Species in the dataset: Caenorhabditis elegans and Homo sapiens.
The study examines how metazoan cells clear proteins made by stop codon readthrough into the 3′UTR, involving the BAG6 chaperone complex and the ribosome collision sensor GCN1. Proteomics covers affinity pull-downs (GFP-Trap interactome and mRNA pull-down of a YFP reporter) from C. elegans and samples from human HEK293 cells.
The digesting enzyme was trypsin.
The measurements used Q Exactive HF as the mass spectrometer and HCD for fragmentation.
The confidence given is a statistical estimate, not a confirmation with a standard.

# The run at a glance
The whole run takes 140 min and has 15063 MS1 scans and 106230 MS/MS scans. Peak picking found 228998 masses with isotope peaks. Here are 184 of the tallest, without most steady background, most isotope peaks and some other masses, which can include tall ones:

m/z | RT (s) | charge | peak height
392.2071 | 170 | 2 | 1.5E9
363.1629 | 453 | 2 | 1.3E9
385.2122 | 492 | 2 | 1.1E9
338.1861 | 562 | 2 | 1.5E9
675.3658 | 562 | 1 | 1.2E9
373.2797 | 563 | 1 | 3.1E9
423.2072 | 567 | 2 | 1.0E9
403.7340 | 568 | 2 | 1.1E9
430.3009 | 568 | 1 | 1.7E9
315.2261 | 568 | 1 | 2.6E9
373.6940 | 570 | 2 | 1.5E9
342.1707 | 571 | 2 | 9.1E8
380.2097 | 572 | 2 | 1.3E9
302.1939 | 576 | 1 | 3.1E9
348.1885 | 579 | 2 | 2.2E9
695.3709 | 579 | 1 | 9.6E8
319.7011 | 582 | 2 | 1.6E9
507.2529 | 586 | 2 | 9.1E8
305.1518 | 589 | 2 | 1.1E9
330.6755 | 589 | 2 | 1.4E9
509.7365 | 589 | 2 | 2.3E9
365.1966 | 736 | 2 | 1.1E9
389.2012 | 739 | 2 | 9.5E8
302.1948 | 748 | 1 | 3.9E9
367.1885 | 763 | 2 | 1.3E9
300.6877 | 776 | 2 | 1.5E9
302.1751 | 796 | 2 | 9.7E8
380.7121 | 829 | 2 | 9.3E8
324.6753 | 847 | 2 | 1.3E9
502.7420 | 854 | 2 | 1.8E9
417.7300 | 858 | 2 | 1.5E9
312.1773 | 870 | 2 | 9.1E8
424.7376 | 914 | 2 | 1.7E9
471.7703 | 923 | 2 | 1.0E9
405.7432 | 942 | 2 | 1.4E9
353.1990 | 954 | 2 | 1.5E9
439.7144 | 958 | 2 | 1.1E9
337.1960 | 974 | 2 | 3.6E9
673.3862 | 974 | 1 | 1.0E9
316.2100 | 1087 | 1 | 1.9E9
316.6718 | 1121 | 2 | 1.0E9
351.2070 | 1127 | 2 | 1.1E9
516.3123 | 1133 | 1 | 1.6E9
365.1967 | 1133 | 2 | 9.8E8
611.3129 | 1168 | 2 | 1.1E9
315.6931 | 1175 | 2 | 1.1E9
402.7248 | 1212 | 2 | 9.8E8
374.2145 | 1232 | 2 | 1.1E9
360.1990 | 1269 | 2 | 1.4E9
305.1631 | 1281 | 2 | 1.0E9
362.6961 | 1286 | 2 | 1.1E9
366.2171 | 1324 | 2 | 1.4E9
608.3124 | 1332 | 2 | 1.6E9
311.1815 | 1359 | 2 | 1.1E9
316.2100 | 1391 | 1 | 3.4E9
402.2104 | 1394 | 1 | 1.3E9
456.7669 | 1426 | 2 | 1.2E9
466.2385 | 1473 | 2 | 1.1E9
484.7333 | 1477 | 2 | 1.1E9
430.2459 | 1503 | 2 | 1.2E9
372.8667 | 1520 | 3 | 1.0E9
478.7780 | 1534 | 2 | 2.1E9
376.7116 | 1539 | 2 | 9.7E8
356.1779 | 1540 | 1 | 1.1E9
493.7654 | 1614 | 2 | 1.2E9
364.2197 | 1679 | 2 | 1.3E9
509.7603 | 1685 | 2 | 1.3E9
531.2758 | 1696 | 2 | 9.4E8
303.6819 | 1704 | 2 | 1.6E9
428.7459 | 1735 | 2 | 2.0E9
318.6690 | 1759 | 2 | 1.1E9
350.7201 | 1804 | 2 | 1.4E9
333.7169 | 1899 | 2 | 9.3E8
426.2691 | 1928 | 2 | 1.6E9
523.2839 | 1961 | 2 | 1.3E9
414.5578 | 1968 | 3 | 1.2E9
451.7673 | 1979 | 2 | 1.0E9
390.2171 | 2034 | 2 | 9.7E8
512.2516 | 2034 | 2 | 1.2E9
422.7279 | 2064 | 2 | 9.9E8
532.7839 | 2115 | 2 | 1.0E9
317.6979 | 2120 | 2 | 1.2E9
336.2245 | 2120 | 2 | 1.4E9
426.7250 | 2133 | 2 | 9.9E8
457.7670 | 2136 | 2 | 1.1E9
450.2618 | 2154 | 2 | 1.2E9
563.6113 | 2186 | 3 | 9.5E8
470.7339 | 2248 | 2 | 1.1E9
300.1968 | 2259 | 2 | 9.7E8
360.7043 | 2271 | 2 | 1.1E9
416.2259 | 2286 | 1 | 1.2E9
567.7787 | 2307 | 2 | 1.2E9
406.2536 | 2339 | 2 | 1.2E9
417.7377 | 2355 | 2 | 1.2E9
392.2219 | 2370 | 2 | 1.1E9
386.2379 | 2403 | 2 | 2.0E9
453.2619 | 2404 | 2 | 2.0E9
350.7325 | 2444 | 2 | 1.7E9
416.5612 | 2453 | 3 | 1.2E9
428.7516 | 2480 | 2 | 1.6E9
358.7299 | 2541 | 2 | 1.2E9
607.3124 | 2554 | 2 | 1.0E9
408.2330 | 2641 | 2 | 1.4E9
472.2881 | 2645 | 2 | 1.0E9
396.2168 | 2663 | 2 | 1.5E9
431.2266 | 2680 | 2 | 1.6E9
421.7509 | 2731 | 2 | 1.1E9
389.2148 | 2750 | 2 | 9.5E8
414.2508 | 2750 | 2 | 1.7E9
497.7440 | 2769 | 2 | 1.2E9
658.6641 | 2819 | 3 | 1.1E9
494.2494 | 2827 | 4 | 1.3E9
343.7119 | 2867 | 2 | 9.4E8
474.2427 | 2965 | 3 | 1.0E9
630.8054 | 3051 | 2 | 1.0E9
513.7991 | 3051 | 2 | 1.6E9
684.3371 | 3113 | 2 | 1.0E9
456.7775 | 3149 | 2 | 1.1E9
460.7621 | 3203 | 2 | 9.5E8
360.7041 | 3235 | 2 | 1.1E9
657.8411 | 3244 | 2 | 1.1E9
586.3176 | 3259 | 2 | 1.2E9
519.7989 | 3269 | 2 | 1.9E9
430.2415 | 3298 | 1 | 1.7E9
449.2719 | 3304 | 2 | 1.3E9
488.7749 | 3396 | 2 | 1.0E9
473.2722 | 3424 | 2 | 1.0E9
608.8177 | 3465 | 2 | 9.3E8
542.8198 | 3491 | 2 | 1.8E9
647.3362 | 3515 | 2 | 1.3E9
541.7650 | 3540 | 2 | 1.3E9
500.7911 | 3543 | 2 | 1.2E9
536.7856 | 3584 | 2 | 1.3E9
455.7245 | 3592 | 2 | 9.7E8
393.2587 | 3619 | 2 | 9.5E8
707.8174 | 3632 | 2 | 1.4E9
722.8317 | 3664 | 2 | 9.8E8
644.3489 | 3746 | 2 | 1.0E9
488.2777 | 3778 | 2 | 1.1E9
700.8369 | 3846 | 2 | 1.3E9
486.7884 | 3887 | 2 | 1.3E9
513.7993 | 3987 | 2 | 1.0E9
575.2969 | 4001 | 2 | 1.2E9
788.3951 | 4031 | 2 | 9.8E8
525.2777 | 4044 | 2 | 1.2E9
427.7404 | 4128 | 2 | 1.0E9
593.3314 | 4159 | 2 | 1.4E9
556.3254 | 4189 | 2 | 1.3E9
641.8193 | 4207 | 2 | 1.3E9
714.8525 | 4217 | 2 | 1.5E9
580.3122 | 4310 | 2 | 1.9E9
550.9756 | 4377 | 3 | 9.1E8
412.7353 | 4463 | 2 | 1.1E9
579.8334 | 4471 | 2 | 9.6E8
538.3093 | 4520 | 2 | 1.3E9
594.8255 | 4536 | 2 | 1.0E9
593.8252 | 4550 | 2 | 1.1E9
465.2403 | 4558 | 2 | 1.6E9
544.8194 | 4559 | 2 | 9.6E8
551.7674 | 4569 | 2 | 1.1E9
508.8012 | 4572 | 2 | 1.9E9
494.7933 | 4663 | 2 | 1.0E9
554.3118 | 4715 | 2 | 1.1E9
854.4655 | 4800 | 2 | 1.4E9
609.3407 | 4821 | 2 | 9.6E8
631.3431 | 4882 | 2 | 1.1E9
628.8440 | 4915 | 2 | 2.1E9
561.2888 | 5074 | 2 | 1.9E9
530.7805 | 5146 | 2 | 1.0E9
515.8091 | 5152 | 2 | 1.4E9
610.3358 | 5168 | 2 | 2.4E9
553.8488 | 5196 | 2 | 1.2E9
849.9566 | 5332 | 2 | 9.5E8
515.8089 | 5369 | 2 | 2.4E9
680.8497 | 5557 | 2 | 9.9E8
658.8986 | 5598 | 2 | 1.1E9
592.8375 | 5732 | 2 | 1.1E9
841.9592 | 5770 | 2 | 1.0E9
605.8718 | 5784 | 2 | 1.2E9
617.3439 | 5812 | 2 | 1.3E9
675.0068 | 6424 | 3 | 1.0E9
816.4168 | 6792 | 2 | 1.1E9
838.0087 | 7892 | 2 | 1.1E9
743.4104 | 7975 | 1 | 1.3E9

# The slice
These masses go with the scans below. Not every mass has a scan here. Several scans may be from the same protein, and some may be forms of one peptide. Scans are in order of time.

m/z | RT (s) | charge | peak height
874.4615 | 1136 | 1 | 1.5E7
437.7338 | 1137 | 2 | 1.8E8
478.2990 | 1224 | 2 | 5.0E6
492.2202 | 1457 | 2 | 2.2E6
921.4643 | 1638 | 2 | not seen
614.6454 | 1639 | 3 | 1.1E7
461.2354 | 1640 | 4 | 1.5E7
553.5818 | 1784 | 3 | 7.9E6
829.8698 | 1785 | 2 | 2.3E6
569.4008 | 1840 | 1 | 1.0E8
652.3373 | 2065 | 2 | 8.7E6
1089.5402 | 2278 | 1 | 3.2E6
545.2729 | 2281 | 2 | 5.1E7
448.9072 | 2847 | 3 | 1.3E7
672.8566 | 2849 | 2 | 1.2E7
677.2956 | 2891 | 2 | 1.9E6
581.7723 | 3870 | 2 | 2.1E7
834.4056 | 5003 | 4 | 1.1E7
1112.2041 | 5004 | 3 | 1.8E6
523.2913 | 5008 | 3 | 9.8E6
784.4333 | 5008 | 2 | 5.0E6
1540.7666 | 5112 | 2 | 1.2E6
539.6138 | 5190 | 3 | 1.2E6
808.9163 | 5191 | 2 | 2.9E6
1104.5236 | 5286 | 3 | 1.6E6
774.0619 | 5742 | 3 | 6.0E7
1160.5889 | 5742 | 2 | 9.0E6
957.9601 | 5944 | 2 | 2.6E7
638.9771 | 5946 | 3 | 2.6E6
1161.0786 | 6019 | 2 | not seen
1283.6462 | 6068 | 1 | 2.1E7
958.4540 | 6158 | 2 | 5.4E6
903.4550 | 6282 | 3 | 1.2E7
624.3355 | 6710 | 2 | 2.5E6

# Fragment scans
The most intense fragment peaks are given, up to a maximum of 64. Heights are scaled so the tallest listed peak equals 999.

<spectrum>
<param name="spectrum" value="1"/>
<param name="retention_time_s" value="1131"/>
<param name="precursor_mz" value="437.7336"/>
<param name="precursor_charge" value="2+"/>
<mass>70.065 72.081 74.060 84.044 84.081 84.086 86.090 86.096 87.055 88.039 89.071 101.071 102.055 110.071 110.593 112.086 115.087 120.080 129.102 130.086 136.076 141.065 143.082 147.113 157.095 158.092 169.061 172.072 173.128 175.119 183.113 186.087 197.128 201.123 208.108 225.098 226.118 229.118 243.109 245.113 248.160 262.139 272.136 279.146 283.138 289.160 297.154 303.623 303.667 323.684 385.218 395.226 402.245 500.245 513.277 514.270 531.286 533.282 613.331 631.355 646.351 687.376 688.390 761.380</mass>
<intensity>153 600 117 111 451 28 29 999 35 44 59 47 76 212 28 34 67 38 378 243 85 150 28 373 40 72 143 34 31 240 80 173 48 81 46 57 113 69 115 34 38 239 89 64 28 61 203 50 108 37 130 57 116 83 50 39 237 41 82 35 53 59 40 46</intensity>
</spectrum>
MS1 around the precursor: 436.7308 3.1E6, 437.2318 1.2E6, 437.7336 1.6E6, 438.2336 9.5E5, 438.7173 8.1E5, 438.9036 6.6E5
Identified fragments:
| m/z | ion |
|---|---|
| 147.113 | y1 +K |
| 262.139 | y2 +D |
| 646.351 | y5 +RDL |
| 229.118 | b2 +VE |
| 385.218 | b3 +R |
| 500.245 | b4 +D |
| 613.331 | b5 +L |
| 129.102 | y1-H2O |
| 130.086 | y1-NH3 |
| 245.113 | y2-NH3 |
| 201.123 | a2 |
| 72.081 | Imm-V |
| 84.044 | Imm-E-H2O |
| 84.081 | Imm-K-NH3 |
| 86.096 | Imm-L/I |
| 88.039 | Imm-D |
| 102.055 | Imm-E |
| 112.086 | Imm-R-NH3 |
Peptide call: VERDLDK (fairly confident); else LDLRDDK (doubtful)
The fragments do not clearly separate these candidates.

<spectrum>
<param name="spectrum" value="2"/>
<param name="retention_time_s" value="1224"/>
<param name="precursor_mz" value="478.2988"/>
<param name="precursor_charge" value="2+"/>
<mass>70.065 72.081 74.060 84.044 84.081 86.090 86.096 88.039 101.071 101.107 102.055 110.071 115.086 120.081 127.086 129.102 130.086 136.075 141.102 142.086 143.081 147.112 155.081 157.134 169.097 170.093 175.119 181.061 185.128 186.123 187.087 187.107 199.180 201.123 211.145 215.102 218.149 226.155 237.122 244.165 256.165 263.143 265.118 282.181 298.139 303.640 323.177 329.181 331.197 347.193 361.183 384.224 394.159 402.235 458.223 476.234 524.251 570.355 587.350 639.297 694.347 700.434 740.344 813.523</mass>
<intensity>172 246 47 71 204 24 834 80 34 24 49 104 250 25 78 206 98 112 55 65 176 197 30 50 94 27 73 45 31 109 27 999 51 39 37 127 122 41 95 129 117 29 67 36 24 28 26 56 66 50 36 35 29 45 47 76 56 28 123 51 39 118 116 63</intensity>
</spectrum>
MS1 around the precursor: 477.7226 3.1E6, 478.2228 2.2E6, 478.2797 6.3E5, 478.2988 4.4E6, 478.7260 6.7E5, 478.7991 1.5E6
Identified fragments:
| m/z | ion |
|---|---|
| 147.112 | y1 +K |
| 244.165 | y2 +P |
| 331.197 | y3 +S |
| 402.235 | y4 +A |
| 587.350 | y5 +K[+57.0215] |
| 700.434 | y6 +L |
| 813.523 | y7 +L |
| 143.081 | b2 +AA |
| 256.165 | b3 +L |
| 129.102 | y1-H2O |
| 130.086 | y1-NH3 |
| 226.155 | y2-H2O |
| 384.224 | y4-H2O |
| 115.086 | a2 |
| 70.065 | Imm-P |
| 84.081 | Imm-K-NH3 |
| 86.096 | Imm-L/I |
| 101.107 | Imm-K |
Peptide call: AALLK[+57.0215]ASPK (fairly confident)

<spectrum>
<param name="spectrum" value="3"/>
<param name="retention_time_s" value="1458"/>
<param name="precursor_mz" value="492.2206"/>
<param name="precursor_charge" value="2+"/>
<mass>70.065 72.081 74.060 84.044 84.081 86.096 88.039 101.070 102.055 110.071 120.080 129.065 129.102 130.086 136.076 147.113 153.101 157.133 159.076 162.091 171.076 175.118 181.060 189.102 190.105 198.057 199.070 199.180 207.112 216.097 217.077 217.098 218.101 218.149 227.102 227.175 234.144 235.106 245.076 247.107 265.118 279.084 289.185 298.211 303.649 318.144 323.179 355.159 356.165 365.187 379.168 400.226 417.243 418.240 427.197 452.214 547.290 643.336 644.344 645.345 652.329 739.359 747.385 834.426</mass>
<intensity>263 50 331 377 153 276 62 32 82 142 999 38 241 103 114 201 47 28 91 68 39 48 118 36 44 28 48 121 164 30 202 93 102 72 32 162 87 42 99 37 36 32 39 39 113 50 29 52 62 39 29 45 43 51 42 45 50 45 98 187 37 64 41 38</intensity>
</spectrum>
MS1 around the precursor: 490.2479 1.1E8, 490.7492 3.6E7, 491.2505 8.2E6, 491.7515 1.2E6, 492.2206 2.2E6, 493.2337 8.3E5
Identified fragments:
| m/z | ion |
|---|---|
| 147.113 | y1 +K |
| 234.144 | y2 +S |
| 365.187 | y3 +M |
| 452.214 | y4 +S |
| 652.329 | y6 +SL |
| 739.359 | y7 +S |
| 245.076 | b2 +DE |
| 129.102 | y1-H2O |
| 130.086 | y1-NH3 |
| 218.101 | y4-NH3++ |
| 547.290 | y5-H2O |
| 88.039 | a1 |
| 217.077 | a2 |
| 84.044 | Imm-E-H2O |
| 84.081 | Imm-K-NH3 |
| 86.096 | Imm-L/I |
| 102.055 | Imm-E |
Peptide call: DESSLSMSK (confident)

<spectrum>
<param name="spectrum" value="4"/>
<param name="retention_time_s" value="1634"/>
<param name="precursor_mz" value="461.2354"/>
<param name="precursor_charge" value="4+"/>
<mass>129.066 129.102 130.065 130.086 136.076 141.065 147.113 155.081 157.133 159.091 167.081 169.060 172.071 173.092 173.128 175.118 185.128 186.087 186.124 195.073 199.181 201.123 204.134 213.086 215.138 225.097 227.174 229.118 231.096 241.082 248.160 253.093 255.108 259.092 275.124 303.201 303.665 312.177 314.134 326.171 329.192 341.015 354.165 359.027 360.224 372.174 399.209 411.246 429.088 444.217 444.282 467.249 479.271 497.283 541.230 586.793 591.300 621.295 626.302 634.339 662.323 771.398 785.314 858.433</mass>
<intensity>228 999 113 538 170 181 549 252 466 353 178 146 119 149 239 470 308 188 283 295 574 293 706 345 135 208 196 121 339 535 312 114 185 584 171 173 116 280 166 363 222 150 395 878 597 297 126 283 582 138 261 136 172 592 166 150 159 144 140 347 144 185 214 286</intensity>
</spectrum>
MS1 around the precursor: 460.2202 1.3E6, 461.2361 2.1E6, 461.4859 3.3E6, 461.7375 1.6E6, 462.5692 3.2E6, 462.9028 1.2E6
Identified fragments:
| m/z | ion |
|---|---|
| 147.113 | y1 +K |
| 204.134 | y2 +G |
| 303.201 | y3 +V |
| 360.224 | y4 +G |
| 497.283 | y5 +H |
| 634.339 | y6 +H |
| 771.398 | y7 +H |
| 858.433 | y8 +S |
| 586.793 | y12++ |
| 259.092 | b2 +EE |
| 372.174 | b3 +I |
| 129.102 | y1-H2O |
| 130.086 | y1-NH3 |
| 186.124 | y2-H2O |
| 241.082 | b2-H2O |
| 354.165 | b3-H2O |
| 467.249 | b4-H2O |
| 231.096 | a2 |
Peptide call: EEILANGGSLSHHHGVGK (confident)

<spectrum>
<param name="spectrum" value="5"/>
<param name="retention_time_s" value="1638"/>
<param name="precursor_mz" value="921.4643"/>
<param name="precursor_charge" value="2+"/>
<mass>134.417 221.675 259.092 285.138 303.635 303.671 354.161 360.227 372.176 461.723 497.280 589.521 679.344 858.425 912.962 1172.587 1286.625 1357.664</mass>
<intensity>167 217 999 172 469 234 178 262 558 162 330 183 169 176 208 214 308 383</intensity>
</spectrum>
The same neutral mass as scan 4, in a different charge state and at about the same time. Shared peaks include that scan's b2, b3, y4, y5 and y8.
Identified fragments:
| m/z | ion |
|---|---|
| 360.227 | y4 |
| 497.280 | y5 +H |
| 858.425 | y8 +SHH |
| 1172.587 | y12 |
| 1286.625 | y13 +N |
| 1357.664 | y14 +A |
| 679.344 | y14++ |
| 259.092 | b2 +EE |
| 372.176 | b3 +I |
| 354.161 | b3-H2O |
| 912.962 | p-NH3++ |
Peptide call: EEILANGGSLSHHHGVGK (fairly confident)

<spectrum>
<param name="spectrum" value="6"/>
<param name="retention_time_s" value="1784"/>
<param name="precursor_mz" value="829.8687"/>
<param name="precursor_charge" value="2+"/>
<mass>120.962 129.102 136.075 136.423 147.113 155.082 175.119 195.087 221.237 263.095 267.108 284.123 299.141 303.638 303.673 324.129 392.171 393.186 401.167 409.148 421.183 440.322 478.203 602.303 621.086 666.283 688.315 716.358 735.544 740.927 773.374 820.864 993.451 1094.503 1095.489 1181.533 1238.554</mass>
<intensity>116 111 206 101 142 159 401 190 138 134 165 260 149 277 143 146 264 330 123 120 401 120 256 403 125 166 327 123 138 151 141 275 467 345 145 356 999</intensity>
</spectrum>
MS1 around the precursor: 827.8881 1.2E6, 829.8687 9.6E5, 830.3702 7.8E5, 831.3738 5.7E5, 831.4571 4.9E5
Identified fragments:
| m/z | ion |
|---|---|
| 175.119 | y1 +R |
| 392.171 | y3 +GC[+57.0215] |
| 602.303 | y5 +PL |
| 716.358 | y6 +N |
| 773.374 | y7 +G |
| 993.451 | y9 +YG |
| 1094.503 | y10 +T |
| 1181.533 | y11 +S |
| 1238.554 | y12 +G |
| 688.315 | y13++ +H |
| 155.082 | b2 +PG |
| 284.123 | b3 +E |
| 421.183 | b4 +H |
| 478.203 | b5 +G |
| 666.283 | b7 +ST |
| 393.186 | a4 |
| 820.864 | p-H2O++ |
| 195.087 | internal-HG |
| 267.108 | internal-EH |
| 324.129 | internal-GEH |
| 136.075 | Imm-Y |
Peptide call: PGEHGSTYGGNPLGC[+57.0215]R (confident)

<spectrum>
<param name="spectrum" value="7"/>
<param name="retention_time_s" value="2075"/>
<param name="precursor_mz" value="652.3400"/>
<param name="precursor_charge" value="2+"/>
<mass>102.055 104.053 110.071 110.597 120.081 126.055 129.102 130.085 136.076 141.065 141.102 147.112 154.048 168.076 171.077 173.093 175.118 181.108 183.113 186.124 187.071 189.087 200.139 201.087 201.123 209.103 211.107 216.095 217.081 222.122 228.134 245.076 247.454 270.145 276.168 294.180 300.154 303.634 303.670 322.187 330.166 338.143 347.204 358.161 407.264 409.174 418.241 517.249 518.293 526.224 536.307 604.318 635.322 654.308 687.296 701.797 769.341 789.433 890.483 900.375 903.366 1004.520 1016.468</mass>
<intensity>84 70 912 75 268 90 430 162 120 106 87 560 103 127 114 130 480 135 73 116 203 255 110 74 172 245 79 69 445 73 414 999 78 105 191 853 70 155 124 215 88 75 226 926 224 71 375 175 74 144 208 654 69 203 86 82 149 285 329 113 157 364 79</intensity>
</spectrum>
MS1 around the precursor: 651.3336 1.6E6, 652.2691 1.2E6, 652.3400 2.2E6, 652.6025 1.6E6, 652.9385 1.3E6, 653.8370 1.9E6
Identified fragments:
| m/z | ion |
|---|---|
| 175.118 | y1 +R |
| 276.168 | y2 +T |
| 347.204 | y3 +A |
| 418.241 | y4 +A |
| 604.318 | y5 +W |
| 789.433 | y6 +K[+57.0215] |
| 890.483 | y7 +T |
| 1004.520 | y8 +N |
| 187.071 | b2 +AD |
| 300.154 | b3 +I |
Peptide call: ADINTK[+57.0215]WAATR (fairly confident)

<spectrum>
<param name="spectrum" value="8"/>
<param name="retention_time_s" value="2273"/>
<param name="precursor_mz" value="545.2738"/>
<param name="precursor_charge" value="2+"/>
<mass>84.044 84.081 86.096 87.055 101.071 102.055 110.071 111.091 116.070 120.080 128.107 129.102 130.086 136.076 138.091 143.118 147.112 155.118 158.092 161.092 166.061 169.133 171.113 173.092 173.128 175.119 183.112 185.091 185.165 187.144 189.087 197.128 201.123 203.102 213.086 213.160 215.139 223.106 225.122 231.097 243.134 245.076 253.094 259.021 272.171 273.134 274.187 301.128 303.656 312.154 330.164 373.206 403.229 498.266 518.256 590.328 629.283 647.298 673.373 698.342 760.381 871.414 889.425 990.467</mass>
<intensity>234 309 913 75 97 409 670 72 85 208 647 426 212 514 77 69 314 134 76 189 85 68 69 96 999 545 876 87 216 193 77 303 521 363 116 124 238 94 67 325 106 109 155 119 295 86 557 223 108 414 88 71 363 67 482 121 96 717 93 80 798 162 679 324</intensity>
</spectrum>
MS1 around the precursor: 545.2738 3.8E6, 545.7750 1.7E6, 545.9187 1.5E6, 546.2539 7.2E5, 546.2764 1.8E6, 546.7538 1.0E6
Identified fragments:
| m/z | ion |
|---|---|
| 175.119 | y1 +R |
| 274.187 | y2 +V |
| 403.229 | y3 +E |
| 518.256 | y4 +D |
| 647.298 | y5 +E |
| 760.381 | y6 +L |
| 889.425 | y7 +E |
| 990.467 | y8 +T |
| 201.123 | b2 +VT |
| 330.164 | b3 +E |
| 158.092 | y1-NH3 |
| 629.283 | y5-H2O |
| 871.414 | y7-H2O |
| 183.112 | b2-H2O |
| 312.154 | b3-H2O |
| 173.128 | a2 |
| 203.102 | internal-TE-CO |
| 213.086 | internal-TE-H2O |
| 215.139 | internal-EL-CO |
| 225.122 | internal-EL-H2O |
| 231.097 | internal-TE |
| 243.134 | internal-EL |
| 245.076 | internal-ED |
| 84.044 | Imm-E-H2O |
| 86.096 | Imm-L/I |
| 102.055 | Imm-E |
Peptide call: VTELEDEVR (confident)

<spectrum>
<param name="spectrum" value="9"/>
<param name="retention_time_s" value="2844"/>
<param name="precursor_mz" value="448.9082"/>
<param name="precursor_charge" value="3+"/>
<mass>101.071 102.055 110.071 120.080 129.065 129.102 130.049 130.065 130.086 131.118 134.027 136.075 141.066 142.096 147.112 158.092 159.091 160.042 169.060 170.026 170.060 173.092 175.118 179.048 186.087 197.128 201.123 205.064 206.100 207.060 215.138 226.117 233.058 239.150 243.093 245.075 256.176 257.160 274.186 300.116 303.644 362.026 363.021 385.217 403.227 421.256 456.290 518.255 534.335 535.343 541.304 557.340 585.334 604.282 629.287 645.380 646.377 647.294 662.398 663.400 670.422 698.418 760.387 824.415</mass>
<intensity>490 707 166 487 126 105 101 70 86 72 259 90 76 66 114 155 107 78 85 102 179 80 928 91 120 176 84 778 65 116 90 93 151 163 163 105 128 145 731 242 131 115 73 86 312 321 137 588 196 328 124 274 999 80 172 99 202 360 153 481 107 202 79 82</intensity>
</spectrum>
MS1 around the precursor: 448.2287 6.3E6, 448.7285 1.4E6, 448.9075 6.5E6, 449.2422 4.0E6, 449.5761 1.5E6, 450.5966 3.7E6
Compared with scan 8, the neutral mass is about 255.17 Da heavier. The peaks in common include that scan's y1, y2, y3, y4, y5 and y6. Shifted by that mass: scan 8's b2 to 456.290 (b4 here), b3 to 585.334 (b5 here).
Identified fragments:
| m/z | ion |
|---|---|
| 175.118 | y1 +R |
| 274.186 | y2 +V |
| 403.227 | y3 +E |
| 518.255 | y4 +D |
| 647.294 | y5 +E |
| 760.387 | y6 +L |
| 256.176 | b2 +VR |
| 456.290 | b4 +VT |
| 585.334 | b5 +E |
| 698.418 | b6 +L |
| 158.092 | y1-NH3 |
| 257.160 | y2-NH3 |
| 385.217 | y3-H2O |
| 629.287 | y5-H2O |
| 239.150 | b2-NH3 |
| 120.080 | b2-NH3++ |
| 557.340 | a5 |
| 670.422 | a6 |
| 201.123 | internal-VT |
| 245.075 | internal-ED |
| 102.055 | Imm-E |
Peptide call: VRVTELEDEVR (confident)

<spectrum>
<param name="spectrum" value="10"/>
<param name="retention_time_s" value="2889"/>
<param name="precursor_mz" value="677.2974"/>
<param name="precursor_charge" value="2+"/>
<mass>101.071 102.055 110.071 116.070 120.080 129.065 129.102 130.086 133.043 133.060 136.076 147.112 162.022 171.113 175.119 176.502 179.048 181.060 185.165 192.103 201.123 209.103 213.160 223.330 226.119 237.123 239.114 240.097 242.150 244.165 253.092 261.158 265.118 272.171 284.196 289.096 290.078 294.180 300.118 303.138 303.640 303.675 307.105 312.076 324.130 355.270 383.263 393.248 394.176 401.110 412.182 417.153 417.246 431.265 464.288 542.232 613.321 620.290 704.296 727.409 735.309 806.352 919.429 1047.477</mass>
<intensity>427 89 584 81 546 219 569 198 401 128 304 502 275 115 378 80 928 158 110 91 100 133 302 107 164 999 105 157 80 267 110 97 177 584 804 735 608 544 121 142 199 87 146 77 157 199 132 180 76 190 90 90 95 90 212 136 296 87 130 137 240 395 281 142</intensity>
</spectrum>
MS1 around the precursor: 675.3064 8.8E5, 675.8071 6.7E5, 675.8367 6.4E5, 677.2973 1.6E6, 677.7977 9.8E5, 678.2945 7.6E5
Identified fragments:
| m/z | ion |
|---|---|
| 179.048 | y1 +C[+57.0215] |
| 307.105 | y2 +Q |
| 265.118 | b2 +TY |
| 412.182 | b3 +F |
| 620.290 | b5 +AH |
| 735.309 | b6 +D |
| 806.352 | b7 +A |
| 919.429 | b8 +L |
| 1047.477 | b9 +Q |
| 289.096 | y2-H2O |
| 290.078 | y2-NH3 |
| 417.153 | y3-H2O |
| 394.176 | b3-H2O |
| 237.123 | a2 |
| 324.130 | internal-AHD |
| 101.071 | Imm-Q |
| 110.071 | Imm-H |
| 120.080 | Imm-F |
| 133.043 | Imm-C(cam) |
| 136.076 | Imm-Y |
Peptide call: TYFAHDALQQC[+57.0215] (confident)

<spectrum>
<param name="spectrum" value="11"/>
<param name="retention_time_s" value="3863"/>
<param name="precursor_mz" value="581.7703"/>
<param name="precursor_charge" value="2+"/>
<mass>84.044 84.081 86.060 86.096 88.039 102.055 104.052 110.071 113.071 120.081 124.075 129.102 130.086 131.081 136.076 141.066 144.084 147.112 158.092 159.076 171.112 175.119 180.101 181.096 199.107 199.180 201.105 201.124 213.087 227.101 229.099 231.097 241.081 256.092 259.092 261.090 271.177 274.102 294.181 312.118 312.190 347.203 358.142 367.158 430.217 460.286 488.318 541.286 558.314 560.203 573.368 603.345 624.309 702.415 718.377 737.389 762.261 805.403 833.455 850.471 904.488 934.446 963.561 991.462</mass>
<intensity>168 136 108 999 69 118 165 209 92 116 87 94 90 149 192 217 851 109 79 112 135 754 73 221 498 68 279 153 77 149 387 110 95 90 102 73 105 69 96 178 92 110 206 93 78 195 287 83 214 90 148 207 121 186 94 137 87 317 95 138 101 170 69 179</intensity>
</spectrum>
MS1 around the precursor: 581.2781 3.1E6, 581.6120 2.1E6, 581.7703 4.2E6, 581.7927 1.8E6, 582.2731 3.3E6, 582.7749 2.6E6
Identified fragments: no assignments
Peptide call: unassigned
Some peaks fit a peptide that may have been co-isolated: EEAMEILTAR/2 at m/z 581.79, with y1 175.119, b2 259.092, y3 347.203, y4 460.286, y5 573.368, y6 702.415, y7 833.455, y8 904.488

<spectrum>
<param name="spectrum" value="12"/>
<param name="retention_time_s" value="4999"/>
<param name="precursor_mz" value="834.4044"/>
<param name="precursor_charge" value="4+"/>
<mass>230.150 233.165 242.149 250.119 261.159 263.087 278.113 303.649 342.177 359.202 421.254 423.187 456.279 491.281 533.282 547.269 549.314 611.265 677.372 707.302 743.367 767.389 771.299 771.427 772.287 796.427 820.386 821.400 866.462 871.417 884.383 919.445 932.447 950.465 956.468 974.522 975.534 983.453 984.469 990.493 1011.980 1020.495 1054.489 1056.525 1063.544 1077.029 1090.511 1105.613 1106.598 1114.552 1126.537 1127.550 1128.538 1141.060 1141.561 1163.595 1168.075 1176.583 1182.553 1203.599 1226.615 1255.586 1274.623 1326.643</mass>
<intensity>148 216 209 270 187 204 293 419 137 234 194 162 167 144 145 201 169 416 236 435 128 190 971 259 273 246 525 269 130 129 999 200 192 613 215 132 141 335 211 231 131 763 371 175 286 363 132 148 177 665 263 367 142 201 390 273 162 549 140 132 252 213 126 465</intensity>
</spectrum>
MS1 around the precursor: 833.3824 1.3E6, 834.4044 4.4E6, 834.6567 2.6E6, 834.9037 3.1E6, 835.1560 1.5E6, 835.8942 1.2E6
Identified fragments:
| m/z | ion |
|---|---|
| 423.187 | y3 +M[+15.9949]EK |
| 611.265 | y5 +ST |
| 771.299 | y6 +C[+57.0215] |
| 884.383 | y7 +L |
| 983.453 | y8 +V |
| 1054.489 | y9 +A |
| 1182.553 | y10 +Q |
| 421.254 | b4 |
| 549.314 | b5 +Q |
| 677.372 | b6 +Q |
| 950.465 | b9 +GSE |
| 956.468 | b17++ |
| 1020.495 | b18++ +Q |
| 1077.029 | b19++ +L |
| 1141.060 | b20++ +Q |
| 1176.583 | b21++ +A |
| 547.269 | y5-CH4SO |
| 707.302 | y6-CH4SO |
| 820.386 | y7-CH4SO |
| 990.493 | y9-CH4SO |
| 932.447 | b9-H2O |
| 1011.980 | b18-NH3++ |
| 1168.075 | b21-NH3++ |
| 242.149 | internal-QL |
| 1141.561 | b20++ iso1 |
Peptide call: LGLHQQGSEPSYLDRTEQLQAVLC[+57.0215]STM[+15.9949]EK (fairly confident)

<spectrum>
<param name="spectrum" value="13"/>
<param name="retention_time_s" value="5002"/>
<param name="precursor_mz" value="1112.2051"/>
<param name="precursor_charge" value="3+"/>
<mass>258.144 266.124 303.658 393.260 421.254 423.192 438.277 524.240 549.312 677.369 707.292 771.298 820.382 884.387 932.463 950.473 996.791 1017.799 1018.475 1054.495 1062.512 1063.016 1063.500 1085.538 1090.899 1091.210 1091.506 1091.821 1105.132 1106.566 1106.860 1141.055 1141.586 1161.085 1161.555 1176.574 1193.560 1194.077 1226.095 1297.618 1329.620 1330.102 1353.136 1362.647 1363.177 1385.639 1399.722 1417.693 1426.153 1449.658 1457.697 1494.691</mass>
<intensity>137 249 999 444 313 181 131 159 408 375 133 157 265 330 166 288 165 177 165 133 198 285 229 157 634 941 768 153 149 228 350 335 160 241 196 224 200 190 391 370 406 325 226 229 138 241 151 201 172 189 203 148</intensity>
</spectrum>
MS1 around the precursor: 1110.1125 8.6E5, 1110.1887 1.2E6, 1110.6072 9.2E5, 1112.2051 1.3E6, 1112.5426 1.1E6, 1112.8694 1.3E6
Same neutral mass as scan 12, at another charge and at about the same time. Shared peaks include that scan's b6, b9, b20++, b21++, y3, y6, y7 and y9.
Identified fragments:
| m/z | ion |
|---|---|
| 423.192 | y3 +M[+15.9949]EK |
| 524.240 | y4 +T |
| 771.298 | y6 +C[+57.0215]S |
| 884.387 | y7 +L |
| 1054.495 | y9 +AV |
| 1329.620 | y23++ |
| 1457.697 | y25++ +QQ |
| 421.254 | b4 |
| 549.312 | b5 +Q |
| 677.369 | b6 +Q |
| 950.473 | b9 +GSE |
| 1297.618 | b12 +PSY |
| 1141.055 | b20++ |
| 1176.574 | b21++ +A |
| 1226.095 | b22++ +V |
| 1362.647 | b24++ +LC[+57.0215] |
| 258.144 | y2-H2O |
| 820.382 | y7-CH4SO |
| 932.463 | b9-H2O |
| 393.260 | a4 |
Peptide call: LGLHQQGSEPSYLDRTEQLQAVLC[+57.0215]STM[+15.9949]EK (fairly confident)

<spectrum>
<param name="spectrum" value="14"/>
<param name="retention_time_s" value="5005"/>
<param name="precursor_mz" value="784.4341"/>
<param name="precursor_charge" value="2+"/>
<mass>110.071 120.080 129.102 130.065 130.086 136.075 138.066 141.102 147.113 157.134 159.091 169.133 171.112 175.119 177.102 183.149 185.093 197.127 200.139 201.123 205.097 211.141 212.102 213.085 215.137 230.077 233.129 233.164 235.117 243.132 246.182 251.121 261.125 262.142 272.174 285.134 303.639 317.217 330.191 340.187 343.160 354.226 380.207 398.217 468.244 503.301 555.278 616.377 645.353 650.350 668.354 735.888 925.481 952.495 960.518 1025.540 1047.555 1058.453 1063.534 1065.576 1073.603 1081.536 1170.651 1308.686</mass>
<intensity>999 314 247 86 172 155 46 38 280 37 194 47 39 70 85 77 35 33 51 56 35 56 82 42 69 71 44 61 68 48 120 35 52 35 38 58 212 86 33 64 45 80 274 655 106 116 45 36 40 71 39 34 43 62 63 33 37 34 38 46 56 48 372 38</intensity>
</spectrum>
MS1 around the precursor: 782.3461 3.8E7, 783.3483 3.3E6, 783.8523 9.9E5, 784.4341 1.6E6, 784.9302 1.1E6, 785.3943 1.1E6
Identified fragments:
| m/z | ion |
|---|---|
| 147.113 | y1 +K |
| 246.182 | y2 +V |
| 317.217 | y3 +A |
| 503.301 | y4 +W |
| 616.377 | y5 +I |
| 960.518 | y8 +EQS |
| 1073.603 | y9 +L |
| 1170.651 | y10 +P |
| 398.217 | b3 +LFH |
| 952.495 | b8 |
| 1065.576 | b9 +I |
| 129.102 | y1-H2O |
| 130.086 | y1-NH3 |
| 645.353 | y11-H2O++ |
| 380.207 | b3-H2O |
| 468.244 | b8-NH3++ |
| 1047.555 | b9-H2O |
| 233.164 | a2 |
| 171.112 | internal-AV |
| 201.123 | internal-SI |
| 215.137 | internal-LE-CO |
| 235.117 | internal-HP |
| 243.132 | internal-LE |
| 285.134 | internal-FH |
| 340.187 | internal-PLE |
| 555.278 | internal-PLEQS |
| 110.071 | Imm-H |
| 120.080 | Imm-F |
| 159.091 | Imm-W |
Peptide call: LFHPLEQSIWAVK (confident)

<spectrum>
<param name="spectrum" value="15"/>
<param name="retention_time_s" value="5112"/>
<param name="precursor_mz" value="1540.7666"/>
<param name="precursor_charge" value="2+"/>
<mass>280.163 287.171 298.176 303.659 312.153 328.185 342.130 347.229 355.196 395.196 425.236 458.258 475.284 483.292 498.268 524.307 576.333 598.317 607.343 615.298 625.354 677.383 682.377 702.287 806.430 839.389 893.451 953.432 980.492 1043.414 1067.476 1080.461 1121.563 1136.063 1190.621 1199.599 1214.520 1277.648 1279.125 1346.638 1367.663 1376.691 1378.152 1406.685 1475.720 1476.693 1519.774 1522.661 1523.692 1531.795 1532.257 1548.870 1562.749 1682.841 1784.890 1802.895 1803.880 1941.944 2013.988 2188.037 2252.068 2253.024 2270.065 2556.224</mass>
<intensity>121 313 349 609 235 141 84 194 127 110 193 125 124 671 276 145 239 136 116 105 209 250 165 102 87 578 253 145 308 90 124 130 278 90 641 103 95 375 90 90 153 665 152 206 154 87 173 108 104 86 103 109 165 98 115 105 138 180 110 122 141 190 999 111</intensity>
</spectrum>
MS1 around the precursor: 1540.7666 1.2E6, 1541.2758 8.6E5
Identified fragments:
| m/z | ion |
|---|---|
| 347.229 | y3 +LSK |
| 475.284 | y4 +Q |
| 576.333 | y5 +T |
| 677.383 | y6 +T |
| 806.430 | y7 +E |
| 893.451 | y8 +S |
| 980.492 | y9 +S |
| 1190.621 | y11 +PL |
| 1277.648 | y12 +S |
| 1406.685 | y13 +E |
| 1519.774 | y14 +L |
| 1682.841 | y15 +Y |
| 1941.944 | y18 +GTT |
| 2270.065 | y21 +PC[+57.0215]A |
| 1199.599 | y22++ +K |
| 2556.224 | y24 +TG |
| 1376.691 | y26++ +PV |
| 328.185 | b3 +VID |
| 425.236 | b4 +P |
| 524.307 | b5 +V |
| 625.354 | b6 +T |
| 682.377 | b7 +G |
| 1802.895 | b17 |
| 458.258 | y4-NH3 |
| 2252.068 | y21-H2O |
| 2253.024 | y21-NH3 |
| 1367.663 | y26-H2O++ |
| 607.343 | b6-H2O |
| 1121.563 | b11-NH3 |
| 1784.890 | b17-H2O |
| 280.163 | internal-PVT-H2O |
| 287.171 | internal-TGK |
| 298.176 | internal-PVT |
| 312.153 | internal-DPV |
| 355.196 | internal-PVTG |
| 483.292 | internal-PVTGK |
| 615.298 | internal-PLSSET |
Peptide call: VIDPVTGKPC[+57.0215]AGTTYLESPLSSETTQLSK selected as M+1 (confident)

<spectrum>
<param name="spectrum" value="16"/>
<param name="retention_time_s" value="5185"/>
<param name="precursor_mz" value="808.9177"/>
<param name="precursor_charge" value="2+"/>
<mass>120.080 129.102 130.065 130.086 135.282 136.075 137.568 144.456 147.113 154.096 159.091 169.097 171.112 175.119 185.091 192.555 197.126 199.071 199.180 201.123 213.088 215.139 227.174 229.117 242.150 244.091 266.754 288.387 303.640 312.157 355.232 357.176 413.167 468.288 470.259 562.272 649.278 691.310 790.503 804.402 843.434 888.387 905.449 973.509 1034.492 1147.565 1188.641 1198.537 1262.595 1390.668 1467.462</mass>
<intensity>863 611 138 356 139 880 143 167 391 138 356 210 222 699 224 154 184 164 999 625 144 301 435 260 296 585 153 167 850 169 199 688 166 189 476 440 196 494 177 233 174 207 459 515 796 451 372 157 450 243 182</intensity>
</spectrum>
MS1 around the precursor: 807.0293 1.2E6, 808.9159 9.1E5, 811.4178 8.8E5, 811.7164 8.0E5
Identified fragments:
| m/z | ion |
|---|---|
| 175.119 | y1 +R |
| 562.272 | y4 +SNW |
| 691.310 | y5 +E |
| 804.402 | y6 +I |
| 905.449 | y7 +T |
| 1034.492 | y8 +E |
| 1147.565 | y9 +I |
| 1262.595 | y10 +D |
| 1390.668 | y11 +Q |
| 227.174 | b2 +II |
| 355.232 | b3 +Q |
| 470.259 | b4 +D |
| 199.180 | a2 |
| 357.176 | internal-IQD |
| 159.091 | Imm-W |
Peptide call: IIQDIETIESNWR (confident)

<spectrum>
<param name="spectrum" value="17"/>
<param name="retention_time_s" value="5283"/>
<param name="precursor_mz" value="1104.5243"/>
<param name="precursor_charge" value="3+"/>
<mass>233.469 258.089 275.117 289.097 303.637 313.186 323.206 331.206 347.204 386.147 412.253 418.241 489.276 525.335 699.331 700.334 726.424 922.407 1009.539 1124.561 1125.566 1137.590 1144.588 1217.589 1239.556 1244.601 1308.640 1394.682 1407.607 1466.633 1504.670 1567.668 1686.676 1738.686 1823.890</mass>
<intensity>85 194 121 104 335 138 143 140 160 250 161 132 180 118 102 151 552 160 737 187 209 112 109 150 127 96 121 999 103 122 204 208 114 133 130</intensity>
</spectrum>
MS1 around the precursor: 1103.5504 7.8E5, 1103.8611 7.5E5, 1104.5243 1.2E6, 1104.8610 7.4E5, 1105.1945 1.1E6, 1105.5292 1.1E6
Identified fragments:
| m/z | ion |
|---|---|
| 331.206 | y3 +VGR |
| 726.424 | y7 |
| 1009.539 | y10 +PGE |
| 1137.590 | y11 +Q |
| 1394.682 | y13 +PC[+57.0215] |
| 1823.890 | y17 |
| 1217.589 | b10 |
| 386.147 | internal-PC[+57.0215]Q |
Peptide call: VNEDTM[+15.9949]ELIRGPDGVC[+57.0215]IPC[+57.0215]QPGEPGQLVGR selected as M+2 (tentative); else VN[+0.9840]EDTM[+15.9949]ELIRGPDGVC[+57.0215]IPC[+57.0215]QPGEPGQLVGR selected as M+1 (doubtful)
Deamidation and a 13C precursor both add about 1 Da.

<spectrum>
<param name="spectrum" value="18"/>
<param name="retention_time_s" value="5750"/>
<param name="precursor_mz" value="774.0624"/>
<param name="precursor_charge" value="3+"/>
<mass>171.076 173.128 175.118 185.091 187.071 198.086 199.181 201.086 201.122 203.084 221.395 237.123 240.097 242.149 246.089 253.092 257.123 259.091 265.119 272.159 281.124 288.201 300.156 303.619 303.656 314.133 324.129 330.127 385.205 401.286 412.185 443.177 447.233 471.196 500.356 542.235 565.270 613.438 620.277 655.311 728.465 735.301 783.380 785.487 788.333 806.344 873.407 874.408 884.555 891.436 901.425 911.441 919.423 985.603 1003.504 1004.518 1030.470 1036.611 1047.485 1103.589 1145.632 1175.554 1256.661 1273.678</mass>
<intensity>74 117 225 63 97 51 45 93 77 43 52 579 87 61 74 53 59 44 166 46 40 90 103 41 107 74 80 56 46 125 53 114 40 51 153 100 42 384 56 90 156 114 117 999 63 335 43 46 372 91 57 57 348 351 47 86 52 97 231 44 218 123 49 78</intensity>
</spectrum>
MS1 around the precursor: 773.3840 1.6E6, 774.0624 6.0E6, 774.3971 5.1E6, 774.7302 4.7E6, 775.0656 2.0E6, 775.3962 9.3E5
Relative to scan 10, this peptide measures about 966.59 Da heavier. The peaks in common include that scan's b2, b3, b5, b6, b7, b8 and b9. Moved by the same mass: that scan's y1 to 1145.632 (y10 here), y2 to 1273.678 (y11 here).
Identified fragments:
| m/z | ion |
|---|---|
| 175.118 | y1 +R |
| 288.201 | y2 +L |
| 401.286 | y3 +L |
| 500.356 | y4 +V |
| 613.438 | y5 +I |
| 728.465 | y6 +D |
| 785.487 | y7 +G |
| 884.555 | y8 +V |
| 985.603 | y9 +T |
| 1145.632 | y10 +C[+57.0215] |
| 1273.678 | y11 +Q |
| 265.119 | b2 +TY |
| 412.185 | b3 +F |
| 620.277 | b5 +AH |
| 735.301 | b6 +D |
| 806.344 | b7 +A |
| 919.423 | b8 +L |
| 1047.485 | b9 +Q |
| 1175.554 | b10 +Q |
| 1256.661 | y11-NH3 |
| 788.333 | b7-H2O |
| 901.425 | b8-H2O |
| 1030.470 | b9-NH3 |
| 237.123 | a2 |
| 891.436 | a8 |
| 173.128 | internal-TV-CO |
| 187.071 | internal-DA |
| 201.122 | internal-TV |
| 242.149 | internal-LQ |
| 253.092 | internal-HD |
| 257.123 | internal-QQ |
| 300.156 | internal-DAL |
| 324.129 | internal-AHD |
| 385.205 | internal-VGDI |
| 471.196 | internal-FAHD |
Peptide call: TYFAHDALQQC[+57.0215]TVGDIVLLR (confident)

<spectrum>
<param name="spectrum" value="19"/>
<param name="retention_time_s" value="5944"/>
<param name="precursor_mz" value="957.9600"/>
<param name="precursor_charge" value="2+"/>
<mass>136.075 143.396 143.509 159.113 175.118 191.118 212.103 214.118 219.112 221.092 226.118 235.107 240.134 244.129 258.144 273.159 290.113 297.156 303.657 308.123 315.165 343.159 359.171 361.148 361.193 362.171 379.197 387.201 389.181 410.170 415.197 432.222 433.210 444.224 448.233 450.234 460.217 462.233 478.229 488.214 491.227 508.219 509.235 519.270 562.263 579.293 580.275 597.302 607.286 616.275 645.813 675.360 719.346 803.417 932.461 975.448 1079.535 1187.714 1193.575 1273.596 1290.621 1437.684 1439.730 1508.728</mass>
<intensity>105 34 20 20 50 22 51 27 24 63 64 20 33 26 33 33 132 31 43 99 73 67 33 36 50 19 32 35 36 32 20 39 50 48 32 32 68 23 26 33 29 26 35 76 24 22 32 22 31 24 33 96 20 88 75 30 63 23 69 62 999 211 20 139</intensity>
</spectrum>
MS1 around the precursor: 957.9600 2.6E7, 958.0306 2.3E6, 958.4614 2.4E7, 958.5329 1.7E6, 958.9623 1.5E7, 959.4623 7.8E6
Identified fragments:
| m/z | ion |
|---|---|
| 175.118 | y1 +R |
| 448.233 | y3 +C[+57.0215]L |
| 519.270 | y4 +A |
| 675.360 | y6 +GV |
| 803.417 | y7 +Q |
| 932.461 | y8 +E |
| 1079.535 | y9 +F |
| 1193.575 | y10 +N |
| 1290.621 | y11 +P |
| 645.813 | y11++ |
| 1437.684 | y12 +F |
| 719.346 | y12++ |
| 1508.728 | y13 +A |
| 221.092 | b2 +YG |
| 308.123 | b3 +S |
| 478.229 | b5 +VA |
| 1273.596 | y11-NH3 |
| 290.113 | b3-H2O |
| 389.181 | b4-H2O |
| 460.217 | b5-H2O |
| 607.286 | b6-H2O |
| 450.234 | a5 |
| 191.118 | internal-AF-CO |
| 212.103 | internal-PN |
| 219.112 | internal-AF |
| 226.118 | internal-GSV-H2O |
| 240.134 | internal-SVA-H2O |
| 244.129 | internal-GSV |
| 258.144 | internal-SVA |
| 315.165 | internal-GSVA |
| 359.171 | internal-FPN |
| 444.224 | internal-VAC[+57.0215]L |
| 488.214 | internal-PNFE |
| 616.275 | internal-PNFEQ |
| 136.075 | Imm-Y |
Peptide call: YGSVAFPNFEQGVAC[+57.0215]LR (confident)

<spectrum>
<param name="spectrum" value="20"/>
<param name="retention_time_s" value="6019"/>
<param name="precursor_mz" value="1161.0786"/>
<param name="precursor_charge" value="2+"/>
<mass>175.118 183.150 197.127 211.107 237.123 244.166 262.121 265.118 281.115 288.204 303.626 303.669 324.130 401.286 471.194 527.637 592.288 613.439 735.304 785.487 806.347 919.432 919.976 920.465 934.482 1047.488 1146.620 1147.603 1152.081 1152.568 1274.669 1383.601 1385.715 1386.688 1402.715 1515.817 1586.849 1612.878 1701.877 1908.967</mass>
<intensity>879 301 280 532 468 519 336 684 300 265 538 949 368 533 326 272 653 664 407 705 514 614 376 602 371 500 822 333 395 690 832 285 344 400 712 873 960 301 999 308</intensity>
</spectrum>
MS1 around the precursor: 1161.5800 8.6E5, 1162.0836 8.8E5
Identified fragments: no assignments
Peptide call: unknown

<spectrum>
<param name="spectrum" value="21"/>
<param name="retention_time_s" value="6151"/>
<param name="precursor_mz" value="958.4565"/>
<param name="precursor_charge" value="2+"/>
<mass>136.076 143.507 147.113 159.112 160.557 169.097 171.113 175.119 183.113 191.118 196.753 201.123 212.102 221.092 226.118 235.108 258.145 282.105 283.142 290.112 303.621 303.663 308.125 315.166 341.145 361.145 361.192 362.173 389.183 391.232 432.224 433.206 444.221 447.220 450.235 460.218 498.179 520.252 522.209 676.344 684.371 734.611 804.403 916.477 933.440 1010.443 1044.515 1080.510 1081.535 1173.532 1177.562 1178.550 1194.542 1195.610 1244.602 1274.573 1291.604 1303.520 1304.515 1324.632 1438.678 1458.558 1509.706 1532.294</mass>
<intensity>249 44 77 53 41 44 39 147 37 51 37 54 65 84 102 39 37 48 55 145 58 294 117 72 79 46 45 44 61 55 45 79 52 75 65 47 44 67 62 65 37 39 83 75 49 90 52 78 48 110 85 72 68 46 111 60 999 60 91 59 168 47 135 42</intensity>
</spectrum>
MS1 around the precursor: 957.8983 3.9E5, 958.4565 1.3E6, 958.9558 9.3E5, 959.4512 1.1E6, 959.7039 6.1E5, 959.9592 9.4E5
Identified fragments: no assignments
Peptide call: no confident match

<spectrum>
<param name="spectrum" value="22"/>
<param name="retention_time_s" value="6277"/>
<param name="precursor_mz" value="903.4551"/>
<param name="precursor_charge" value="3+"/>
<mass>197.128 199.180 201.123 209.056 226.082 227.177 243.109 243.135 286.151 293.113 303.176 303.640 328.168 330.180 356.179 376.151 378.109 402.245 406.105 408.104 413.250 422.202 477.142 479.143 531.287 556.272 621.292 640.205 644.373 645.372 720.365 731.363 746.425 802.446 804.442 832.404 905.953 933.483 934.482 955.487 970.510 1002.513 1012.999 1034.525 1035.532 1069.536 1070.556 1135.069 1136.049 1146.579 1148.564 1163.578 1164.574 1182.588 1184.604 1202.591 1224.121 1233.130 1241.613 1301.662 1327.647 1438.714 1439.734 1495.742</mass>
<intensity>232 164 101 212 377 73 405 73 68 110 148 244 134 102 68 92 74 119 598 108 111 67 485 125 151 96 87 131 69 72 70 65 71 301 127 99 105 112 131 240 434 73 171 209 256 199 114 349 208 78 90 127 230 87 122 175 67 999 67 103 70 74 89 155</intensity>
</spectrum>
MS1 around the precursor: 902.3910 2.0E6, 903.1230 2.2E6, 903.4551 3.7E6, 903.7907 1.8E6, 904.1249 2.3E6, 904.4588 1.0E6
Identified fragments:
| m/z | ion |
|---|---|
| 731.363 | y6 |
| 832.404 | y7 +T |
| 1002.513 | y9 +GI |
| 1202.591 | y11 +EA |
| 1301.662 | y12 +V |
| 1438.714 | y13 +H |
| 1148.564 | y21++ |
| 1241.613 | y22++ +W |
| 227.177 | b2 +IL |
| 413.250 | b3 +W |
| 286.151 | y2-H2O |
| 1184.604 | y11-H2O |
| 199.180 | a2 |
Peptide call: ILWVDENN[+0.9840]LTAHVEAGITGQELER (tentative); else ILWVDEN[+0.9840]NLTAHVEAGITGQELER (doubtful); else ILWVDENNLTAHVEAGITGQELER selected as M+1 (doubtful)

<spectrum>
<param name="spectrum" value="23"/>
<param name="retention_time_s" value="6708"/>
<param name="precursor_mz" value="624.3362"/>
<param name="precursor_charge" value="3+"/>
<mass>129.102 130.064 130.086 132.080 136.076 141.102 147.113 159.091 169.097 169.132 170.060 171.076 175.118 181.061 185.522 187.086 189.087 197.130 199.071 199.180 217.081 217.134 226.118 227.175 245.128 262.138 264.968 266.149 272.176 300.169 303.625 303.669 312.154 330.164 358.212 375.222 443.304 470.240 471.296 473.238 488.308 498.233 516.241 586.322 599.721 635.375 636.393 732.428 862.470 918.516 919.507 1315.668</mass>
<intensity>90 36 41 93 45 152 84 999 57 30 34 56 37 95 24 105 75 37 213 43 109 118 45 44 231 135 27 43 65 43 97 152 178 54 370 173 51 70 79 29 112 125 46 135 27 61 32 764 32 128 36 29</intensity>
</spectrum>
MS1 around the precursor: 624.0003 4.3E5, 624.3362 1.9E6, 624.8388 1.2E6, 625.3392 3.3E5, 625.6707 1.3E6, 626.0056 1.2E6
Identified fragments: no assignments
Peptide call: unassigned

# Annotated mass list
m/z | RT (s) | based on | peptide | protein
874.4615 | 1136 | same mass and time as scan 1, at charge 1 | VERDLDK | PLEC
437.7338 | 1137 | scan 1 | VERDLDK | PLEC
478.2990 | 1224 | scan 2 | AALLK[+57.0215]ASPK | RPL14
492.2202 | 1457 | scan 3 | DESSLSMSK | OSBPL8
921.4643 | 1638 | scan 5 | EEILANGGSLSHHHGVGK | AGPS
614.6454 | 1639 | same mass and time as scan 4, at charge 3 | EEILANGGSLSHHHGVGK | AGPS
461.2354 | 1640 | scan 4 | EEILANGGSLSHHHGVGK | AGPS
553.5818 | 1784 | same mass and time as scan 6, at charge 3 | PGEHGSTYGGNPLGC[+57.0215]R | OAT
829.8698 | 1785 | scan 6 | PGEHGSTYGGNPLGC[+57.0215]R | OAT
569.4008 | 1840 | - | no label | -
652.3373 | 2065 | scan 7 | ADINTK[+57.0215]WAATR | RPL14
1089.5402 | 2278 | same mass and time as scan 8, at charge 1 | VTELEDEVR | WDR18
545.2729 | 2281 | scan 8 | VTELEDEVR | WDR18
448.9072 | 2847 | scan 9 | VRVTELEDEVR | WDR18
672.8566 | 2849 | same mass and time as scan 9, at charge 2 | VRVTELEDEVR | WDR18
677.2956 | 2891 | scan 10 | TYFAHDALQQC[+57.0215] | MRPS17
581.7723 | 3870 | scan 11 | no label | -
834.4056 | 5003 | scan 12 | LGLHQQGSEPSYLDRTEQLQAVLC[+57.0215]STM[+15.9949]EK | WDR18
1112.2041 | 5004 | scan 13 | LGLHQQGSEPSYLDRTEQLQAVLC[+57.0215]STM[+15.9949]EK | WDR18
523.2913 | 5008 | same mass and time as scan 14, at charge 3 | LFHPLEQSIWAVK | OSBPL8
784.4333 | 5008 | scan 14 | LFHPLEQSIWAVK | OSBPL8
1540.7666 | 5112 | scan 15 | VIDPVTGKPC[+57.0215]AGTTYLESPLSSETTQLSK selected as M+1 | MRPS17
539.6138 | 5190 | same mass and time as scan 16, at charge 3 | IIQDIETIESNWR | FBXW11 (or a close relative)
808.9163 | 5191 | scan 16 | IIQDIETIESNWR | FBXW11 (or a close relative)
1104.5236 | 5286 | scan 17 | VNEDTM[+15.9949]ELIRGPDGVC[+57.0215]IPC[+57.0215]QPGEPGQLVGR selected as M+2 (uncertain) | SLC27A4, if the peptide is right
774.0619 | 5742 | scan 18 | TYFAHDALQQC[+57.0215]TVGDIVLLR | MRPS17
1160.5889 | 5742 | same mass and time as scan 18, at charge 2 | TYFAHDALQQC[+57.0215]TVGDIVLLR | MRPS17
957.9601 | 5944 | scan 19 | YGSVAFPNFEQGVAC[+57.0215]LR | AGPS
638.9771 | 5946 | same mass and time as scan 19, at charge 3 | YGSVAFPNFEQGVAC[+57.0215]LR | AGPS
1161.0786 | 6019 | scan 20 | no label | -
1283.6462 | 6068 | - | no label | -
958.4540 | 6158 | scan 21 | no label | -
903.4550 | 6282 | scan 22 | ILWVDENN[+0.9840]LTAHVEAGITGQELER (modification uncertain) | AGPS
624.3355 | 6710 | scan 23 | no label | -

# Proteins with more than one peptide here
- Scans 2 and 7: 2 peptides of Large ribosomal subunit protein eL14 (RPL14, P50914, Homo sapiens). These scans cover residues 80-90 and 133-141 of its 215 residues.
- Scans 3 and 14: 2 peptides of Oxysterol-binding protein-related protein 8 (OSBPL8, Q9BZF1, Homo sapiens). These scans cover residues 86-94 and 212-224 of its 889 residues.
- Scans 4, 5, 19 and 22: 3 peptides of Alkyldihydroxyacetonephosphate synthase, peroxisomal (AGPS, O00116, Homo sapiens). These scans cover residues 266-289, 390-406 and 604-621 of its 658 residues.
- Scans 8, 9, 12 and 13: 3 peptides of WD repeat-containing protein 18 (WDR18, Q9BV38, Homo sapiens). These scans cover residues 361-389 and 400-410 of its 432 residues.
- Scans 10, 15 and 18: 3 peptides of Small ribosomal subunit protein uS17m (MRPS17, Q9Y2R5, Homo sapiens). These scans cover residues 48-67 and 91-119 of its 130 residues.